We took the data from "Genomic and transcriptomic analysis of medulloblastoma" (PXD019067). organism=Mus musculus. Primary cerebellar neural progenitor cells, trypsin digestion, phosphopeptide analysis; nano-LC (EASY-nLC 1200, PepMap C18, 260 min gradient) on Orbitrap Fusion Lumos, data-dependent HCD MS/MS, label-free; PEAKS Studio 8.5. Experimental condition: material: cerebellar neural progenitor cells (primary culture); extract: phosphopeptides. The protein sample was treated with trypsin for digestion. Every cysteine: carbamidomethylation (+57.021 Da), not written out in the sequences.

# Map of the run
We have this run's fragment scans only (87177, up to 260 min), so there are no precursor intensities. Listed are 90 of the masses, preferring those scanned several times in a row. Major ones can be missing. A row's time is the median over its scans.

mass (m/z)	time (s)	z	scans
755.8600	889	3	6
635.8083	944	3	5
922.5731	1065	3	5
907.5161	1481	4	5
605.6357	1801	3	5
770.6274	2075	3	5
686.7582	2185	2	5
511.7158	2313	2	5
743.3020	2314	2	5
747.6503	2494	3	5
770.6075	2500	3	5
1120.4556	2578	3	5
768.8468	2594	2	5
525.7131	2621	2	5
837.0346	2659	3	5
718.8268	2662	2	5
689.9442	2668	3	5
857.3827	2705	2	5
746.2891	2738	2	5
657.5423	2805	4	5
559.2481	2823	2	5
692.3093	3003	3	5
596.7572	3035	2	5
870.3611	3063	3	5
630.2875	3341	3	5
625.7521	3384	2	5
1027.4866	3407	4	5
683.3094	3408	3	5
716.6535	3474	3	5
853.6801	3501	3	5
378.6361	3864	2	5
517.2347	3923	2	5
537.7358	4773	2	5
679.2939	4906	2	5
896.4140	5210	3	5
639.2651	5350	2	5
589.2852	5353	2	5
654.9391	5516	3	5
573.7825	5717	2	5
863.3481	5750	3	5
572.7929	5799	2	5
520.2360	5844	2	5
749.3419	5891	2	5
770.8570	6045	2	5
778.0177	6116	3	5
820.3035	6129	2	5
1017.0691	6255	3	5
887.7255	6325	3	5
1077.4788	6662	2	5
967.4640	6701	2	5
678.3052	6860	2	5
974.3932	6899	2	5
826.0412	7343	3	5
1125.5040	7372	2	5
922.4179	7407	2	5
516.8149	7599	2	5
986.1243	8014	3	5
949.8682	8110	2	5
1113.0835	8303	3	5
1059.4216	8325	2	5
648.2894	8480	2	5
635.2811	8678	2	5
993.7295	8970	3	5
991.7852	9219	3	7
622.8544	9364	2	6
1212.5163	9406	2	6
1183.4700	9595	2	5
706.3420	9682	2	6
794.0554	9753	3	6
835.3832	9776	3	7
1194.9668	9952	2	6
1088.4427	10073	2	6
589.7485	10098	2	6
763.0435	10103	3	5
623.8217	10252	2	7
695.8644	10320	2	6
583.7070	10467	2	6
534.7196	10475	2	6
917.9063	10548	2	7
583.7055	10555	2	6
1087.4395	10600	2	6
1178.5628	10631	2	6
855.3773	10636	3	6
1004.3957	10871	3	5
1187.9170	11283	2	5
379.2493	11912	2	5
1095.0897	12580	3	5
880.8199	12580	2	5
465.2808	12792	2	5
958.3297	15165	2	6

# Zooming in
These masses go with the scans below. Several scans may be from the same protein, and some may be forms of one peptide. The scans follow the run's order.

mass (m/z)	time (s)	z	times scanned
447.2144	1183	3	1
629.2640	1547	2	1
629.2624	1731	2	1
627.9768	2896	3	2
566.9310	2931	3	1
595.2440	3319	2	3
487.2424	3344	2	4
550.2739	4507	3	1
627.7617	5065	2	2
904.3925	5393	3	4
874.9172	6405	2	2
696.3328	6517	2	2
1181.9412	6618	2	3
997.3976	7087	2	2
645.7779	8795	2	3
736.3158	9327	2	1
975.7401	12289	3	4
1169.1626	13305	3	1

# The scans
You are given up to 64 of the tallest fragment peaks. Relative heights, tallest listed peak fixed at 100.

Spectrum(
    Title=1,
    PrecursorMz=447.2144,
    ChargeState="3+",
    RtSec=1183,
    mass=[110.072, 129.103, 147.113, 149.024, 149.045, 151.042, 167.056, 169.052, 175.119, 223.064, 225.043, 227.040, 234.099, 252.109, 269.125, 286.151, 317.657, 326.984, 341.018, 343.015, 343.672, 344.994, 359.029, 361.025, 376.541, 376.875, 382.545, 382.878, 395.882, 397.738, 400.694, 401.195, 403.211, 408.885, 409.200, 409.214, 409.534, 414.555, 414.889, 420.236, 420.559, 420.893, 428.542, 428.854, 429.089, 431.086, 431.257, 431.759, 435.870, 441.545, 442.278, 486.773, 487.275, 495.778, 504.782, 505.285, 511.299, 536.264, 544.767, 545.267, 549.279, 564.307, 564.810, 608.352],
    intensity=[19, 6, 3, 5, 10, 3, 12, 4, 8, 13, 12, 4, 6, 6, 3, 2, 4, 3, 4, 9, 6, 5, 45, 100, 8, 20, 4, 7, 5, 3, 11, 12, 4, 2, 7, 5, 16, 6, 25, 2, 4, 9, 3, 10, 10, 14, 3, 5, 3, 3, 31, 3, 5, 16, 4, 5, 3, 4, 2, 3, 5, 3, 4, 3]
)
Suggested sequence: GGHERPPS[Phospho]PGLR [secure]
Source protein: Pleckstrin homology-like domain family B member 1 (Phldb1, Q6PDH0)
Ions assigned: y4 (442.278), H immonium (110.072), y9-H3PO4++ (495.778), b8-H3PO4++ (400.694), y1 (175.119), y10+++ (409.200), b3 (252.109), b3-H2O (234.099), prec-H3PO4+++ (414.555), b6++ (317.657), y8-H3PO4++ (431.257), y5-H3PO4 (511.299), y9++ 13C (545.267), y10-H3PO4++ (564.307), y6-H3PO4 (608.352), y9++ (544.767)

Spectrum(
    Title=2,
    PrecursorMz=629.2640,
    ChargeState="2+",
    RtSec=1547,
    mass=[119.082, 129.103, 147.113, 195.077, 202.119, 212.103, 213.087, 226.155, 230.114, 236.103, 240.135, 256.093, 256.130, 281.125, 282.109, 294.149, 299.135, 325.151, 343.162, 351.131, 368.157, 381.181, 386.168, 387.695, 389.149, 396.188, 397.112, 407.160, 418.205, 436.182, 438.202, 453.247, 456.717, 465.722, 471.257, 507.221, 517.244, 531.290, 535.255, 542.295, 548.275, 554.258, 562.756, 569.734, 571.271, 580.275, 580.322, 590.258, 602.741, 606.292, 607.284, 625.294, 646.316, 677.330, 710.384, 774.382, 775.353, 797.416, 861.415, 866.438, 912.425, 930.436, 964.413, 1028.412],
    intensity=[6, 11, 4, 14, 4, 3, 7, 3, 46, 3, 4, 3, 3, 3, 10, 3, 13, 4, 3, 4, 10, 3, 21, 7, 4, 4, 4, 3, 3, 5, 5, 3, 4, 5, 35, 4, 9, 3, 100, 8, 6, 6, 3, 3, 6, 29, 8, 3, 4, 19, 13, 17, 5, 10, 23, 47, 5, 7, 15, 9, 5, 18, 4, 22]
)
Suggested sequence: TQS[Phospho]SPAAPGSM[Oxidation]K [secure]
Source protein: Histone deacetylase 5 (Hdac5, Q9Z2V6)
Ions assigned: y5 (535.255), y8 (774.382), b2 (230.114), y5-CH4SO (471.257), prec-H3PO4++ (580.275), y8-CH4SO (710.384), y10 (1028.412), b4-H3PO4 (386.168), y6 (606.292), y10-H3PO4 (930.436), b7-H3PO4 (625.294), y9 (861.415), b3-H3PO4 (299.135), y1-H2O (129.103), y7 (677.330), y5-H2O (517.244), y6-CH4SO (542.295), y9-CH4SO (797.416), b2-NH3 (213.087), y8++ (387.695), b6-H3PO4 (554.258), y4 (438.202), y10-H3PO4++ (465.722), y1 (147.113), int. PGSM[Oxidation] (389.149), y10-CH4SO (964.413), b3 (397.112), a2 (202.119), int. PAA (240.135), b2-H2O (212.103), y3 (381.181), int. SPA (256.130), y2 (294.149), y11-H2O++ (569.734)

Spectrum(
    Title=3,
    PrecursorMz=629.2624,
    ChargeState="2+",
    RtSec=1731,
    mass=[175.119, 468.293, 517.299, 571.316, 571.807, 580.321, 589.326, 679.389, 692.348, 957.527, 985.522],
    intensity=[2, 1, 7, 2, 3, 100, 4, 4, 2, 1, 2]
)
Suggested sequence: TQSS[Phospho]PAAPGSM[Oxidation]K [outside chance]; TQS[Phospho]SPAAPGSM[Oxidation]K [outside chance]; T[Phospho]QSSPAAPGSM[Oxidation]K [outside chance]
Localization is not certain.
Source protein: Histone deacetylase 5 (Hdac5, Q9Z2V6), if the peptide is right
Ions assigned (top candidate): no assignments

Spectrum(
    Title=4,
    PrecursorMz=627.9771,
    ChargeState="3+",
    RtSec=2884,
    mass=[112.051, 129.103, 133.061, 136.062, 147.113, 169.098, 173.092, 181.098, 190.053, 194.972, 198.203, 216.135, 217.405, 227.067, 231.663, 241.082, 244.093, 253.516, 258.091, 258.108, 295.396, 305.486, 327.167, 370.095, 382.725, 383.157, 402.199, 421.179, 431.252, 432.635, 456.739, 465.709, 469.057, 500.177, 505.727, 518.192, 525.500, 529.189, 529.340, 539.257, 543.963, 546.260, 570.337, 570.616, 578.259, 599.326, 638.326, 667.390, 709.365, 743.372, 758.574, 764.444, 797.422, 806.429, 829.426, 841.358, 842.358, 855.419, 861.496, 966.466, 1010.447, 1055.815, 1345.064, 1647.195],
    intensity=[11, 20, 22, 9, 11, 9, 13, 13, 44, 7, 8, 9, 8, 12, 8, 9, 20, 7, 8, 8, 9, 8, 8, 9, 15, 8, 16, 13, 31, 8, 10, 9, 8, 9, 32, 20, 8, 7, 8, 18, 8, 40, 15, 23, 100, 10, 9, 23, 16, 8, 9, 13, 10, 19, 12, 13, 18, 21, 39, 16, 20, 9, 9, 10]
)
Suggested sequence: ATPTES[Phospho]PEKPPPPAVQR [favoured]; ATPT[Phospho]ESPEKPPPPAVQR [outside chance]
Localization is not certain.
Source protein: Uncharacterized protein C1orf198 homolog (Q8C3W1)
Ions assigned (top candidate): y8 (861.496), y8++ (431.252), y6 (667.390), y15+++ (570.616), y15++ (855.419), y15-H3PO4++ (806.429), y5 (570.337), y7++ (382.725), b2 (173.092), y7 (764.444)

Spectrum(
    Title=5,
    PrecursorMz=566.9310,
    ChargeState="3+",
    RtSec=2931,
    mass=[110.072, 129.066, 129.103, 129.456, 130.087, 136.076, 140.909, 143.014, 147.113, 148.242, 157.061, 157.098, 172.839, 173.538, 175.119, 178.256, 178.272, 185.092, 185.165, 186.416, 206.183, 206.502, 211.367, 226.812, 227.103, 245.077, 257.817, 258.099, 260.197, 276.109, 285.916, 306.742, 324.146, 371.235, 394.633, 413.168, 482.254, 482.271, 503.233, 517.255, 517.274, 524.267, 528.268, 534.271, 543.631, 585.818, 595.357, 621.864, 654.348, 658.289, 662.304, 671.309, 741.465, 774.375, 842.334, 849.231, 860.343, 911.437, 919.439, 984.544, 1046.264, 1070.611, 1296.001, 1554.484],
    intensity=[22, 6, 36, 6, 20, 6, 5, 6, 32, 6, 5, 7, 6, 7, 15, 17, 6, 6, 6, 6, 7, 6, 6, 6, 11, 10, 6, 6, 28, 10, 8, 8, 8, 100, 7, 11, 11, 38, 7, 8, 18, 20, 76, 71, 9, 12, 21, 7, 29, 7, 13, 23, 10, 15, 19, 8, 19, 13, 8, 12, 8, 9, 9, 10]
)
Suggested sequence: S[Phospho]SHHWGADVRPELK [uncertain]; SS[Phospho]HHWGADVRPELK [uncertain]
Localization is not certain.
Source protein: Stearoyl-CoA desaturase 2 (Scd2, P13011)
Ions assigned (top candidate): y6++ (371.235), prec-H3PO4+++ (534.271), int. VRPE (482.271), y1-H2O (129.103), y1 (147.113), y11++ (654.348), y2 (260.197), b12-H3PO4++ (671.309), H immonium (110.072), y1-NH3 (130.087), b8-H3PO4 (860.343), y9 (984.544), y10++ (585.818), y12+++ (482.254), y6 (741.465), b2-H3PO4 (157.061)

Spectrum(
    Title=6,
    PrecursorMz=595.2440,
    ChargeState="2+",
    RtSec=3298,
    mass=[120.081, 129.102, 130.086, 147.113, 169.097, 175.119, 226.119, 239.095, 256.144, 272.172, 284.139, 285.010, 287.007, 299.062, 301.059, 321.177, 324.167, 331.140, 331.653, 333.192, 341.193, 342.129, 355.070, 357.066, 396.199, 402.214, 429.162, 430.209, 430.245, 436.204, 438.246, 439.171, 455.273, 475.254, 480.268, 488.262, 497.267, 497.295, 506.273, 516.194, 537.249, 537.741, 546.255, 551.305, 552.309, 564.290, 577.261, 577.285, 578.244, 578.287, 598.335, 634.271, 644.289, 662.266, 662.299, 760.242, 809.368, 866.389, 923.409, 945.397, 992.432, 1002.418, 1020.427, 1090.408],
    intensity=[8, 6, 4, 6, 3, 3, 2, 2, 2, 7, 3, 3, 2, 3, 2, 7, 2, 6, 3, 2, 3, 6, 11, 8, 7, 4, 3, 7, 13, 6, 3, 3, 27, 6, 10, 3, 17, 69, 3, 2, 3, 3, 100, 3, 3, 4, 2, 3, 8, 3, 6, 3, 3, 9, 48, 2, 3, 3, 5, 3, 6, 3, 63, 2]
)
Suggested sequence: VS[Phospho]GGFPEDSSK [secure]
Source protein: Syntaxin-7 (Stx7, O70439)
Ions assigned: prec-H3PO4++ (546.255), y6 (662.299), F immonium (120.081), b5-H3PO4 (430.209), y3 (321.177), int. PED (342.129), y10-H3PO4 (992.432), y1-H2O (129.102), y4 (436.204), y1 (147.113), y9 (923.409), y1-NH3 (130.086), y7 (809.368), int. PEDS (429.162), b10-H3PO4 (945.397), y8 (866.389), y6-H2O (644.289), y6++ (331.653), b2-H3PO4 (169.097), y10 (1090.408), b3-H3PO4 (226.119), int. PEDSS (516.194)

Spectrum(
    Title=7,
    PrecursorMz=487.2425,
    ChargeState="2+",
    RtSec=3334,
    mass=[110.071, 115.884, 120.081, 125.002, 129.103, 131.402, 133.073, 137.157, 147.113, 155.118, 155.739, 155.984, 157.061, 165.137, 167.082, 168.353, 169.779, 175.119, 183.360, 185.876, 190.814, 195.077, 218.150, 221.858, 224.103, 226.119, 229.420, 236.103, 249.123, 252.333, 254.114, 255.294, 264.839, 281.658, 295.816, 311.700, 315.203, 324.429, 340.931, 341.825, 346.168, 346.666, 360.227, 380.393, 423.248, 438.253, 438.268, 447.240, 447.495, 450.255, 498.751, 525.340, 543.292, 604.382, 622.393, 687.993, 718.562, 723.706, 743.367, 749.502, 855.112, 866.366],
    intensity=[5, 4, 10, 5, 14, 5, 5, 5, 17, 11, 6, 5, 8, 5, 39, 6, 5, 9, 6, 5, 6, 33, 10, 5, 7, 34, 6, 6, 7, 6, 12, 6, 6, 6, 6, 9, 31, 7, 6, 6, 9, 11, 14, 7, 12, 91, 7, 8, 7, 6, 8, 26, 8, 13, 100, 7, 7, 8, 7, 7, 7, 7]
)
Suggested sequence: SS[Phospho]PPPLPAK [probable]; S[Phospho]SPPPLPAK [outside chance]
Localization is not certain.
Source protein: Pleckstrin homology-like domain family B member 1 (Phldb1, Q6PDH0)
Ions assigned (top candidate): y6 (622.393), prec-H3PO4++ (438.253), y3 (315.203), y5 (525.340), y1 (147.113), y7++ (360.227), y1-H2O (129.103), b3-H3PO4 (254.114), y2 (218.150), y6++ (311.700), b2-H3PO4 (157.061)

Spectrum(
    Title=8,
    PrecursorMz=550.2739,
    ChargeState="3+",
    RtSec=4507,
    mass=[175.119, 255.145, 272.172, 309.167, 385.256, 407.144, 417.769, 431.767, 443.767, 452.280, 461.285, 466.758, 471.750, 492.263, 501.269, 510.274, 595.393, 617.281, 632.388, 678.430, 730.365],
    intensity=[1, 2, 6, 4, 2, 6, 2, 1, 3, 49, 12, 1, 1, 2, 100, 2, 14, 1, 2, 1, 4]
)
Suggested sequence: TRSPSPTLGES[Phospho]LAPR [outside chance]; TRS[Phospho]PSPTLGESLAPR [outside chance]; TRSPS[Phospho]PTLGESLAPR [outside chance]; TRSPSPT[Phospho]LGESLAPR [outside chance]
Localization is not certain.
Source protein: Pleckstrin homology-like domain family B member 1 (Phldb1, Q6PDH0), if the peptide is right
Ions assigned (top candidate): y2 (272.172), y2-NH3 (255.145), y1 (175.119)

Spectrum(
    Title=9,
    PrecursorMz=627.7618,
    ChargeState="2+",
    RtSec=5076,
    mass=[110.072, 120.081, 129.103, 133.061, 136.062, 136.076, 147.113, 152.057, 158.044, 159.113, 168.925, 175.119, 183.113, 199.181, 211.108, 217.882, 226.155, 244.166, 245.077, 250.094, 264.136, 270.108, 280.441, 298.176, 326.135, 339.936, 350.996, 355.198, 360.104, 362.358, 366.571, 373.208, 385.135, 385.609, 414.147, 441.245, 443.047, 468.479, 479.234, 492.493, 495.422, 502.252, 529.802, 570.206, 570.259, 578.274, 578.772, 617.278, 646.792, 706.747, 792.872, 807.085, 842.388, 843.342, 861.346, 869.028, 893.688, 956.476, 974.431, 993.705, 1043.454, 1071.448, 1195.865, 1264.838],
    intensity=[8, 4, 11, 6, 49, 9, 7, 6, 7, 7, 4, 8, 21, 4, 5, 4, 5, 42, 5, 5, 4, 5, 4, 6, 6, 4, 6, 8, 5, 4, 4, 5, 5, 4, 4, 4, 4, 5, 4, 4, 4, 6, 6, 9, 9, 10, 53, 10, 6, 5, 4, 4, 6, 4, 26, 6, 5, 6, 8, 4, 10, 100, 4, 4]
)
Suggested sequence: LS[Phospho]LDEDEEPK [secure]
Source protein: Adhesion G protein-coupled receptor B2 (Adgrb2, Q8CGM1)
Ions assigned: prec-H3PO4++ (578.772), y2 (244.166), y7 (861.346), b2-H3PO4 (183.113), y1-H2O (129.103), y5 (617.278), y9-H3PO4 (1043.454), y3-H2O (355.198), y8 (974.431), y1 (147.113), y4 (502.252), int. DED (360.104), y3 (373.208), y2-H2O (226.155), y7-H2O (843.342)

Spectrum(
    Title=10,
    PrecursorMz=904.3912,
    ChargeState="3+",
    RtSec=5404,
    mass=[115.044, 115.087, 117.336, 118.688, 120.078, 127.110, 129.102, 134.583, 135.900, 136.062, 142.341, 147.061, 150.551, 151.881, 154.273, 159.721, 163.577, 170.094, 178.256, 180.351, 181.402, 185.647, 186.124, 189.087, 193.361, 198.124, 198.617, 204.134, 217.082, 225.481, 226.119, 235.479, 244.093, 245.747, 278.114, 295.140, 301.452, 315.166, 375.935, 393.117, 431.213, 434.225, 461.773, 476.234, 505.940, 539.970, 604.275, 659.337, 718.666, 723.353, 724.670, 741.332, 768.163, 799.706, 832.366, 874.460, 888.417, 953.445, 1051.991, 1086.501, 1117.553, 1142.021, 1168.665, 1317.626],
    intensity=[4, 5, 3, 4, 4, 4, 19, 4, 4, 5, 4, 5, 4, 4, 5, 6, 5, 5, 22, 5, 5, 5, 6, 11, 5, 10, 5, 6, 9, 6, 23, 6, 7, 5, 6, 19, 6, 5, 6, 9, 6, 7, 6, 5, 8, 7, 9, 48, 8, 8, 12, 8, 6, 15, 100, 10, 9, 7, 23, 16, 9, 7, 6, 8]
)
Suggested sequence: SEPQS[Phospho]PTEELSEAENESKPQTEGK [probable]
Source protein: Sorting nexin-19 (Snx19, Q6P4T1)
Ions assigned: y22+++ (832.366), y6 (659.337), y19++ (1051.991), y1-H2O (129.102), y20-H3PO4++ (1086.501), a2 (189.087), y8 (874.460), b2 (217.082), int. PQS[Phospho] (393.117), y16++ (888.417), y10 (1117.553), y12 (1317.626), y4 (434.225), y2-H2O (186.124), y2 (204.134), y3-H2O (315.166)

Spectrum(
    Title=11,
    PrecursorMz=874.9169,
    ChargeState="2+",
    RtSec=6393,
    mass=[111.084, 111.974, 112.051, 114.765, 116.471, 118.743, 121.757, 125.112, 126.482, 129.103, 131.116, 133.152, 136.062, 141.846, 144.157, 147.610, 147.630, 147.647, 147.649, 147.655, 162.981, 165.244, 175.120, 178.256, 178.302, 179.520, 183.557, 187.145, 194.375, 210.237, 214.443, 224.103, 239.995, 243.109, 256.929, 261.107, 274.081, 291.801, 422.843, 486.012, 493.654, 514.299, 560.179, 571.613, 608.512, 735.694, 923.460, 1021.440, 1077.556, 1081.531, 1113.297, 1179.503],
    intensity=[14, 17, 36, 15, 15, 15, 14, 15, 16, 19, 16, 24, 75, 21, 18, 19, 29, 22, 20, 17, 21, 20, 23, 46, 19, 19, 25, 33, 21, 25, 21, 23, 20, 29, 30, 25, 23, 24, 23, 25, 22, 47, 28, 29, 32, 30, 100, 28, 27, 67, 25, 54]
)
Suggested sequence: TLNQLGTPQDS[Phospho]PELR [favoured]
Source protein: Syntaxin-7 (Stx7, O70439), if the peptide is right
Ions assigned: y8-H3PO4 (923.460), y10-H3PO4 (1081.531), y10 (1179.503), y4 (514.299), a2 (187.145), y8 (1021.440), y1 (175.120)

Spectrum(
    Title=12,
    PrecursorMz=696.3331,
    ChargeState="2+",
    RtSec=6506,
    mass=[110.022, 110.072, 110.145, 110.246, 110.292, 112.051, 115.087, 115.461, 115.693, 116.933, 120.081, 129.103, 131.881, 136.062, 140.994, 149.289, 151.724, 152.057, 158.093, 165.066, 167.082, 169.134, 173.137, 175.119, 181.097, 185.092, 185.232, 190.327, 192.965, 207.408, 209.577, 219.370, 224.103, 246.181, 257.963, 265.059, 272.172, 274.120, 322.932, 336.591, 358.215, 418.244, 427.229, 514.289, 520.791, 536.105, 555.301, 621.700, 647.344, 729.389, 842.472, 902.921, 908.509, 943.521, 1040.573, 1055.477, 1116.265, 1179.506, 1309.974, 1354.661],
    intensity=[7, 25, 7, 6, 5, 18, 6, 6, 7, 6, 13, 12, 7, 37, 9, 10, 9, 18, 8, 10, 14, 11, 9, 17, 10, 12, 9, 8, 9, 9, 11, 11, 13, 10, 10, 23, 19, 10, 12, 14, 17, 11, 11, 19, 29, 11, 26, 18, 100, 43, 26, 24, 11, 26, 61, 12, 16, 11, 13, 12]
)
Suggested sequence: SPS[Phospho]PTLGESLAPR [favoured]; S[Phospho]PSPTLGESLAPR [outside chance]
Localization is not certain.
Source protein: Pleckstrin homology-like domain family B member 1 (Phldb1, Q6PDH0)
Ions assigned (top candidate): prec-H3PO4++ (647.344), y10 (1040.573), y7 (729.389), y10++ (520.791), y9 (943.521), y11-H3PO4++ (555.301), y8 (842.472), y2 (272.172), y1 (175.119), b2-H2O (167.082), b2 (185.092), y1-NH3 (158.093)

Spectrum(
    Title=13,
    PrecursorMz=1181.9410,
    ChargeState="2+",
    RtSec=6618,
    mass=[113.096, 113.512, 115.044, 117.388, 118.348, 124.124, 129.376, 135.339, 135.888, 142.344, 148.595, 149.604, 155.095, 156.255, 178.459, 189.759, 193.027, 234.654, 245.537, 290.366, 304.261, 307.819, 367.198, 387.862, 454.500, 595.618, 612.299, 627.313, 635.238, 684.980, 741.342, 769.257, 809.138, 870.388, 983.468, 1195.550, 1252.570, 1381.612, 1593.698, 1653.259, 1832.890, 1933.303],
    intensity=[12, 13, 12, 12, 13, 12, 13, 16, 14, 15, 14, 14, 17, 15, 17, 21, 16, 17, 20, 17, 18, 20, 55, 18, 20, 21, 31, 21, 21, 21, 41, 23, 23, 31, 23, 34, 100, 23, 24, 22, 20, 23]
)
Suggested sequence: DEDGES[Phospho]GPDEGPDLEESSAGYK [probable]
Source protein: Histone deacetylase 5 (Hdac5, Q9Z2V6)
Ions assigned: y12 (1252.570), y3 (367.198), y7 (741.342), y11 (1195.550), y8 (870.388), y6 (612.299), y15 (1593.698), y13 (1381.612), b8-H3PO4 (769.257), y9 (983.468)

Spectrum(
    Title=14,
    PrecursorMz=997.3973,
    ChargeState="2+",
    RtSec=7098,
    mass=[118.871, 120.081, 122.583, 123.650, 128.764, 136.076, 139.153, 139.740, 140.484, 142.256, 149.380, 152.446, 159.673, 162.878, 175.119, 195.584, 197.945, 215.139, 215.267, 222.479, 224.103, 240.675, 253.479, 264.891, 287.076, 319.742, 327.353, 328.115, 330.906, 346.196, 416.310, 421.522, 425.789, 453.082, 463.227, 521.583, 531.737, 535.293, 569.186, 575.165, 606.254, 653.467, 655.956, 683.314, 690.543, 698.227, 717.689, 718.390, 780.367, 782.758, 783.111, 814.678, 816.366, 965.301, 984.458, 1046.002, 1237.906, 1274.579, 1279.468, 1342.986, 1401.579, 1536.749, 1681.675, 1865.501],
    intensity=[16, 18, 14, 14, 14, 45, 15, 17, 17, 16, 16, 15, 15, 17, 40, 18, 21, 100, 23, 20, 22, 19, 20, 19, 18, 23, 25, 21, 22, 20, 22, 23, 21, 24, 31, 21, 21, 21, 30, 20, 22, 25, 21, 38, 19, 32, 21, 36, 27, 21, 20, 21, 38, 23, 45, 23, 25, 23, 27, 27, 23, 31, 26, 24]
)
Suggested sequence: KPGS[Phospho]PPATPAPDDS[Phospho]GDEPV [outside chance]; KPGSPPAT[Phospho]PAPDDS[Phospho]GDEPV [outside chance]
Localization is not certain.
Source protein: Voltage-dependent T-type calcium channel subunit alpha-1H (Cacna1h, O88427), if the peptide is right
Ions assigned (top candidate): y2 (215.139), b10 (984.458), b8 (816.366), b8-H3PO4 (718.390), y12 (1279.468), b17-H3PO4 (1681.675)

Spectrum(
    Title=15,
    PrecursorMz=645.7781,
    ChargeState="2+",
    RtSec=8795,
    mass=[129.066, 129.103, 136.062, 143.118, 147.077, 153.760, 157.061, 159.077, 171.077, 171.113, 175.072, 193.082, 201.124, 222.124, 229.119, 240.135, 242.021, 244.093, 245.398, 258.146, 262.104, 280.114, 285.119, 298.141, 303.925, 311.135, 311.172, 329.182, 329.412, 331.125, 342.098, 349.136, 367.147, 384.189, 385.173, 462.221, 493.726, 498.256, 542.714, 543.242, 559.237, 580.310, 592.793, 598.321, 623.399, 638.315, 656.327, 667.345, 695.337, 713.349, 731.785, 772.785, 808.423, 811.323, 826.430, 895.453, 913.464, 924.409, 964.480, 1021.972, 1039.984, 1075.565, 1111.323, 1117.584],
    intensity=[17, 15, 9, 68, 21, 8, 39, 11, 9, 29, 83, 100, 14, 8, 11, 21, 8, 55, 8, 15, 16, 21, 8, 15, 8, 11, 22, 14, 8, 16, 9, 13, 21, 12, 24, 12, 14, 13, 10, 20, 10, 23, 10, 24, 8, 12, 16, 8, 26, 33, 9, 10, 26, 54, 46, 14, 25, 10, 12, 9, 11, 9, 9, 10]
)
Suggested sequence: GLSAST[Phospho]VDLSSSS [favoured]; GLSAS[Phospho]TVDLSSSS [outside chance]
Localization is not certain.
Source protein: Kinesin light chain 4 (Klc4, Q9DBS5)
Ions assigned (top candidate): y2 (193.082), y2-H2O (175.072), a2 (143.118), b8 (811.323), b9-H3PO4 (826.430), b8-H3PO4 (713.349), b2 (171.113), b10-H3PO4 (913.464), b7-H3PO4 (598.321), b4-H2O (311.172), y4 (367.147), b3-H2O (240.135), y3 (280.114), y3-H2O (262.104), b3 (258.146), b4 (329.182), int. LS (201.124), y4-H2O (349.136), y5-H2O (462.221), int. DL (229.119), int. SA (159.077), b9 (924.409)

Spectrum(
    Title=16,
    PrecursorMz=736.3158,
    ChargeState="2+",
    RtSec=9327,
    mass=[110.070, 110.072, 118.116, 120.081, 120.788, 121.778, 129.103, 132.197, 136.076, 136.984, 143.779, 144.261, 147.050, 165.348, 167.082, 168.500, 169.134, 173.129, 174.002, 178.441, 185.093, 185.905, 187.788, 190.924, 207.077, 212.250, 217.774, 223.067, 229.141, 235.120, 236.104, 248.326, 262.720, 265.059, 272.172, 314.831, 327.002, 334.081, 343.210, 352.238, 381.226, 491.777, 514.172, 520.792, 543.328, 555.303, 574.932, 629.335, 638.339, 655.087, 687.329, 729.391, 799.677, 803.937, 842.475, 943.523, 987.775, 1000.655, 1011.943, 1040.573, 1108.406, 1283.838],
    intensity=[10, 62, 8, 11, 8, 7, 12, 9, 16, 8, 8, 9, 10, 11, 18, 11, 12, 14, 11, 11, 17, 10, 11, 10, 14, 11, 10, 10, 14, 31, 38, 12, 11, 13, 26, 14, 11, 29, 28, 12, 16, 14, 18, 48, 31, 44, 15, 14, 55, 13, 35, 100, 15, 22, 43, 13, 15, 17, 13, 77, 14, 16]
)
Suggested sequence: S[Phospho]PS[Phospho]PTLGESLAPR [secure]
Source protein: Pleckstrin homology-like domain family B member 1 (Phldb1, Q6PDH0)
Ions assigned: y7 (729.391), y10 (1040.573), y10++ (520.792), y11-H3PO4++ (555.303), y8 (842.475), prec-H3PO4++ (687.329), y5 (543.328), b3-H3PO4 (334.081), y3 (343.210), y2 (272.172), b2-H3PO4 (167.082), y9 (943.523), b2 (265.059)

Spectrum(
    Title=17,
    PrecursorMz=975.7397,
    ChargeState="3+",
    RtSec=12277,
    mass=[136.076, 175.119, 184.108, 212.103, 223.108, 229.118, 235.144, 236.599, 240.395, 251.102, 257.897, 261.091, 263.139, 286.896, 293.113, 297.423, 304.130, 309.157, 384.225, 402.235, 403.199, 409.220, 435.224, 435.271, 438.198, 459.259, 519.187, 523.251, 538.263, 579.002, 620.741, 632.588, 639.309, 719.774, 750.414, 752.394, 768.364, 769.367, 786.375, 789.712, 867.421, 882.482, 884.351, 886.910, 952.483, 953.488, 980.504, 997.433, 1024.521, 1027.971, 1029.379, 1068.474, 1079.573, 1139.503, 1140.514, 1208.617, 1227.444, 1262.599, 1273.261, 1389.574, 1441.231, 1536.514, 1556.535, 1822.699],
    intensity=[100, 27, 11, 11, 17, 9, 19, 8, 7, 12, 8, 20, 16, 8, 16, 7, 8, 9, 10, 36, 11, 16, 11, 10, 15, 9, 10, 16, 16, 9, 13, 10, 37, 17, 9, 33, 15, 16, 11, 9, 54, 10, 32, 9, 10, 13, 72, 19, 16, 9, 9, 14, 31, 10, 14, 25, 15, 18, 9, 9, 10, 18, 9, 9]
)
Suggested sequence: NPPPQDYES[Phospho]DDESYEVLDLTEYAR [uncertain]; NPPPQDYESDDES[Phospho]YEVLDLTEYAR [outside chance]; NPPPQDY[Phospho]ESDDESYEVLDLTEYAR [outside chance]; NPPPQDYESDDESY[Phospho]EVLDLTEYAR [outside chance]
Localization is not certain.
Source protein: FUN14 domain-containing protein 1 (Fundc1, Q9DB70)
Ions assigned (top candidate): Y immonium (136.076), y8 (980.504), y7 (867.421), y5 (639.309), y6 (752.394), y9 (1079.573), y1 (175.119), y10 (1208.617), b13-H2O (1536.514), int. SY-CO (223.108), int. YE (293.113), y3 (409.220), y4 (538.263), int. PPQD (438.198), int. SY (251.102), a2 (184.108), b2 (212.103), int. EV (229.118), b3 (309.157)

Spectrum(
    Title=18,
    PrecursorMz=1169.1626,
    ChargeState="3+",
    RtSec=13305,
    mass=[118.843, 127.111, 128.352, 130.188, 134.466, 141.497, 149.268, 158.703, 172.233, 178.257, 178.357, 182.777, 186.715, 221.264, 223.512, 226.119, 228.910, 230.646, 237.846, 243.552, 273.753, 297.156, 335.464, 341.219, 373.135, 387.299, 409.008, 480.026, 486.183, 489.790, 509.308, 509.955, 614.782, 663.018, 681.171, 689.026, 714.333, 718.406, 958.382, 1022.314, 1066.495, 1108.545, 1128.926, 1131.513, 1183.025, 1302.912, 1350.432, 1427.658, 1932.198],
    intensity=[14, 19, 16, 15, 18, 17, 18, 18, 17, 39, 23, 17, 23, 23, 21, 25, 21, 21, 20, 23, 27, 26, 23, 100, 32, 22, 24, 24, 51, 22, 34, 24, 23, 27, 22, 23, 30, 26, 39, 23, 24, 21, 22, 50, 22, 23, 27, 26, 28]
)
Suggested sequence: [Acetyl]-AEQDVENELLDYDEDEEPQAPQEST[Phospho]PAPPK [outside chance]; [Acetyl]-AEQDVENELLDYDEDEEPQAPQES[Phospho]TPAPPK [outside chance]
Localization is not certain.
Source protein: ATP-dependent RNA helicase DDX39A (Ddx39a, Q8VDW0), if the peptide is right
Ions assigned (top candidate): y3 (341.219), b4 (486.183), y10 (1131.513), y5 (509.308), int. EQD (373.135), y13++ (714.333), int. PQA (297.156), y13 (1427.658)

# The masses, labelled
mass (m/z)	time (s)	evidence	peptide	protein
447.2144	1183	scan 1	GGHERPPS[Phospho]PGLR	Phldb1
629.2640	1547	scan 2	TQS[Phospho]SPAAPGSM[Oxidation]K	Hdac5
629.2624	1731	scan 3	TQSS[Phospho]PAAPGSM[Oxidation]K (only a guess)	Hdac5, if the peptide is right
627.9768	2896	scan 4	ATPTES[Phospho]PEKPPPPAVQR (site uncertain)	Uncharacterized protein C1orf198 homolog (Q8C3W1)
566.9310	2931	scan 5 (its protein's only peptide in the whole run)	S[Phospho]SHHWGADVRPELK (site uncertain)	Scd2 (rests on one peptide)
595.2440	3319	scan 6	VS[Phospho]GGFPEDSSK	Stx7
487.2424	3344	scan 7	SS[Phospho]PPPLPAK (site uncertain)	Phldb1
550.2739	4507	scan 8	TRSPSPTLGES[Phospho]LAPR (only a guess)	Phldb1, if the peptide is right
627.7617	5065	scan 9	LS[Phospho]LDEDEEPK	Adgrb2
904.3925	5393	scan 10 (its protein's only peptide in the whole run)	SEPQS[Phospho]PTEELSEAENESKPQTEGK	Snx19 (rests on one peptide)
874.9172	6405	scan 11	TLNQLGTPQDS[Phospho]PELR (uncertain)	Stx7, if the peptide is right
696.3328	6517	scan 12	SPS[Phospho]PTLGESLAPR (site uncertain)	Phldb1
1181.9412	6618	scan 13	DEDGES[Phospho]GPDEGPDLEESSAGYK	Hdac5
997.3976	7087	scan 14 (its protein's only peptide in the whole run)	KPGS[Phospho]PPATPAPDDS[Phospho]GDEPV (only a guess)	Cacna1h, if the peptide is right (rests on one peptide)
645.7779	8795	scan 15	GLSAST[Phospho]VDLSSSS (site uncertain)	Klc4
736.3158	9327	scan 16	S[Phospho]PS[Phospho]PTLGESLAPR	Phldb1
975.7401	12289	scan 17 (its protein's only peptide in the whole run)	NPPPQDYES[Phospho]DDESYEVLDLTEYAR (site uncertain)	Fundc1 (rests on one peptide)
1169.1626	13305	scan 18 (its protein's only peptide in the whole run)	[Acetyl]-AEQDVENELLDYDEDEEPQAPQEST[Phospho]PAPPK (only a guess)	Ddx39a, if the peptide is right (rests on one peptide)

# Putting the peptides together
- Scans 1, 7, 12 and 16: 3 peptides of Pleckstrin homology-like domain family B member 1 (Phldb1, Q6PDH0). These scans cover residues 318-329, 520-532 and 950-958 of its 1371 residues. Scan 8 may belong here too.
- Scans 2 and 13: 2 peptides of Histone deacetylase 5 (Hdac5, Q9Z2V6). These scans cover residues 595-616 and 648-659 of its 1113 residues. Scan 3 may belong here too.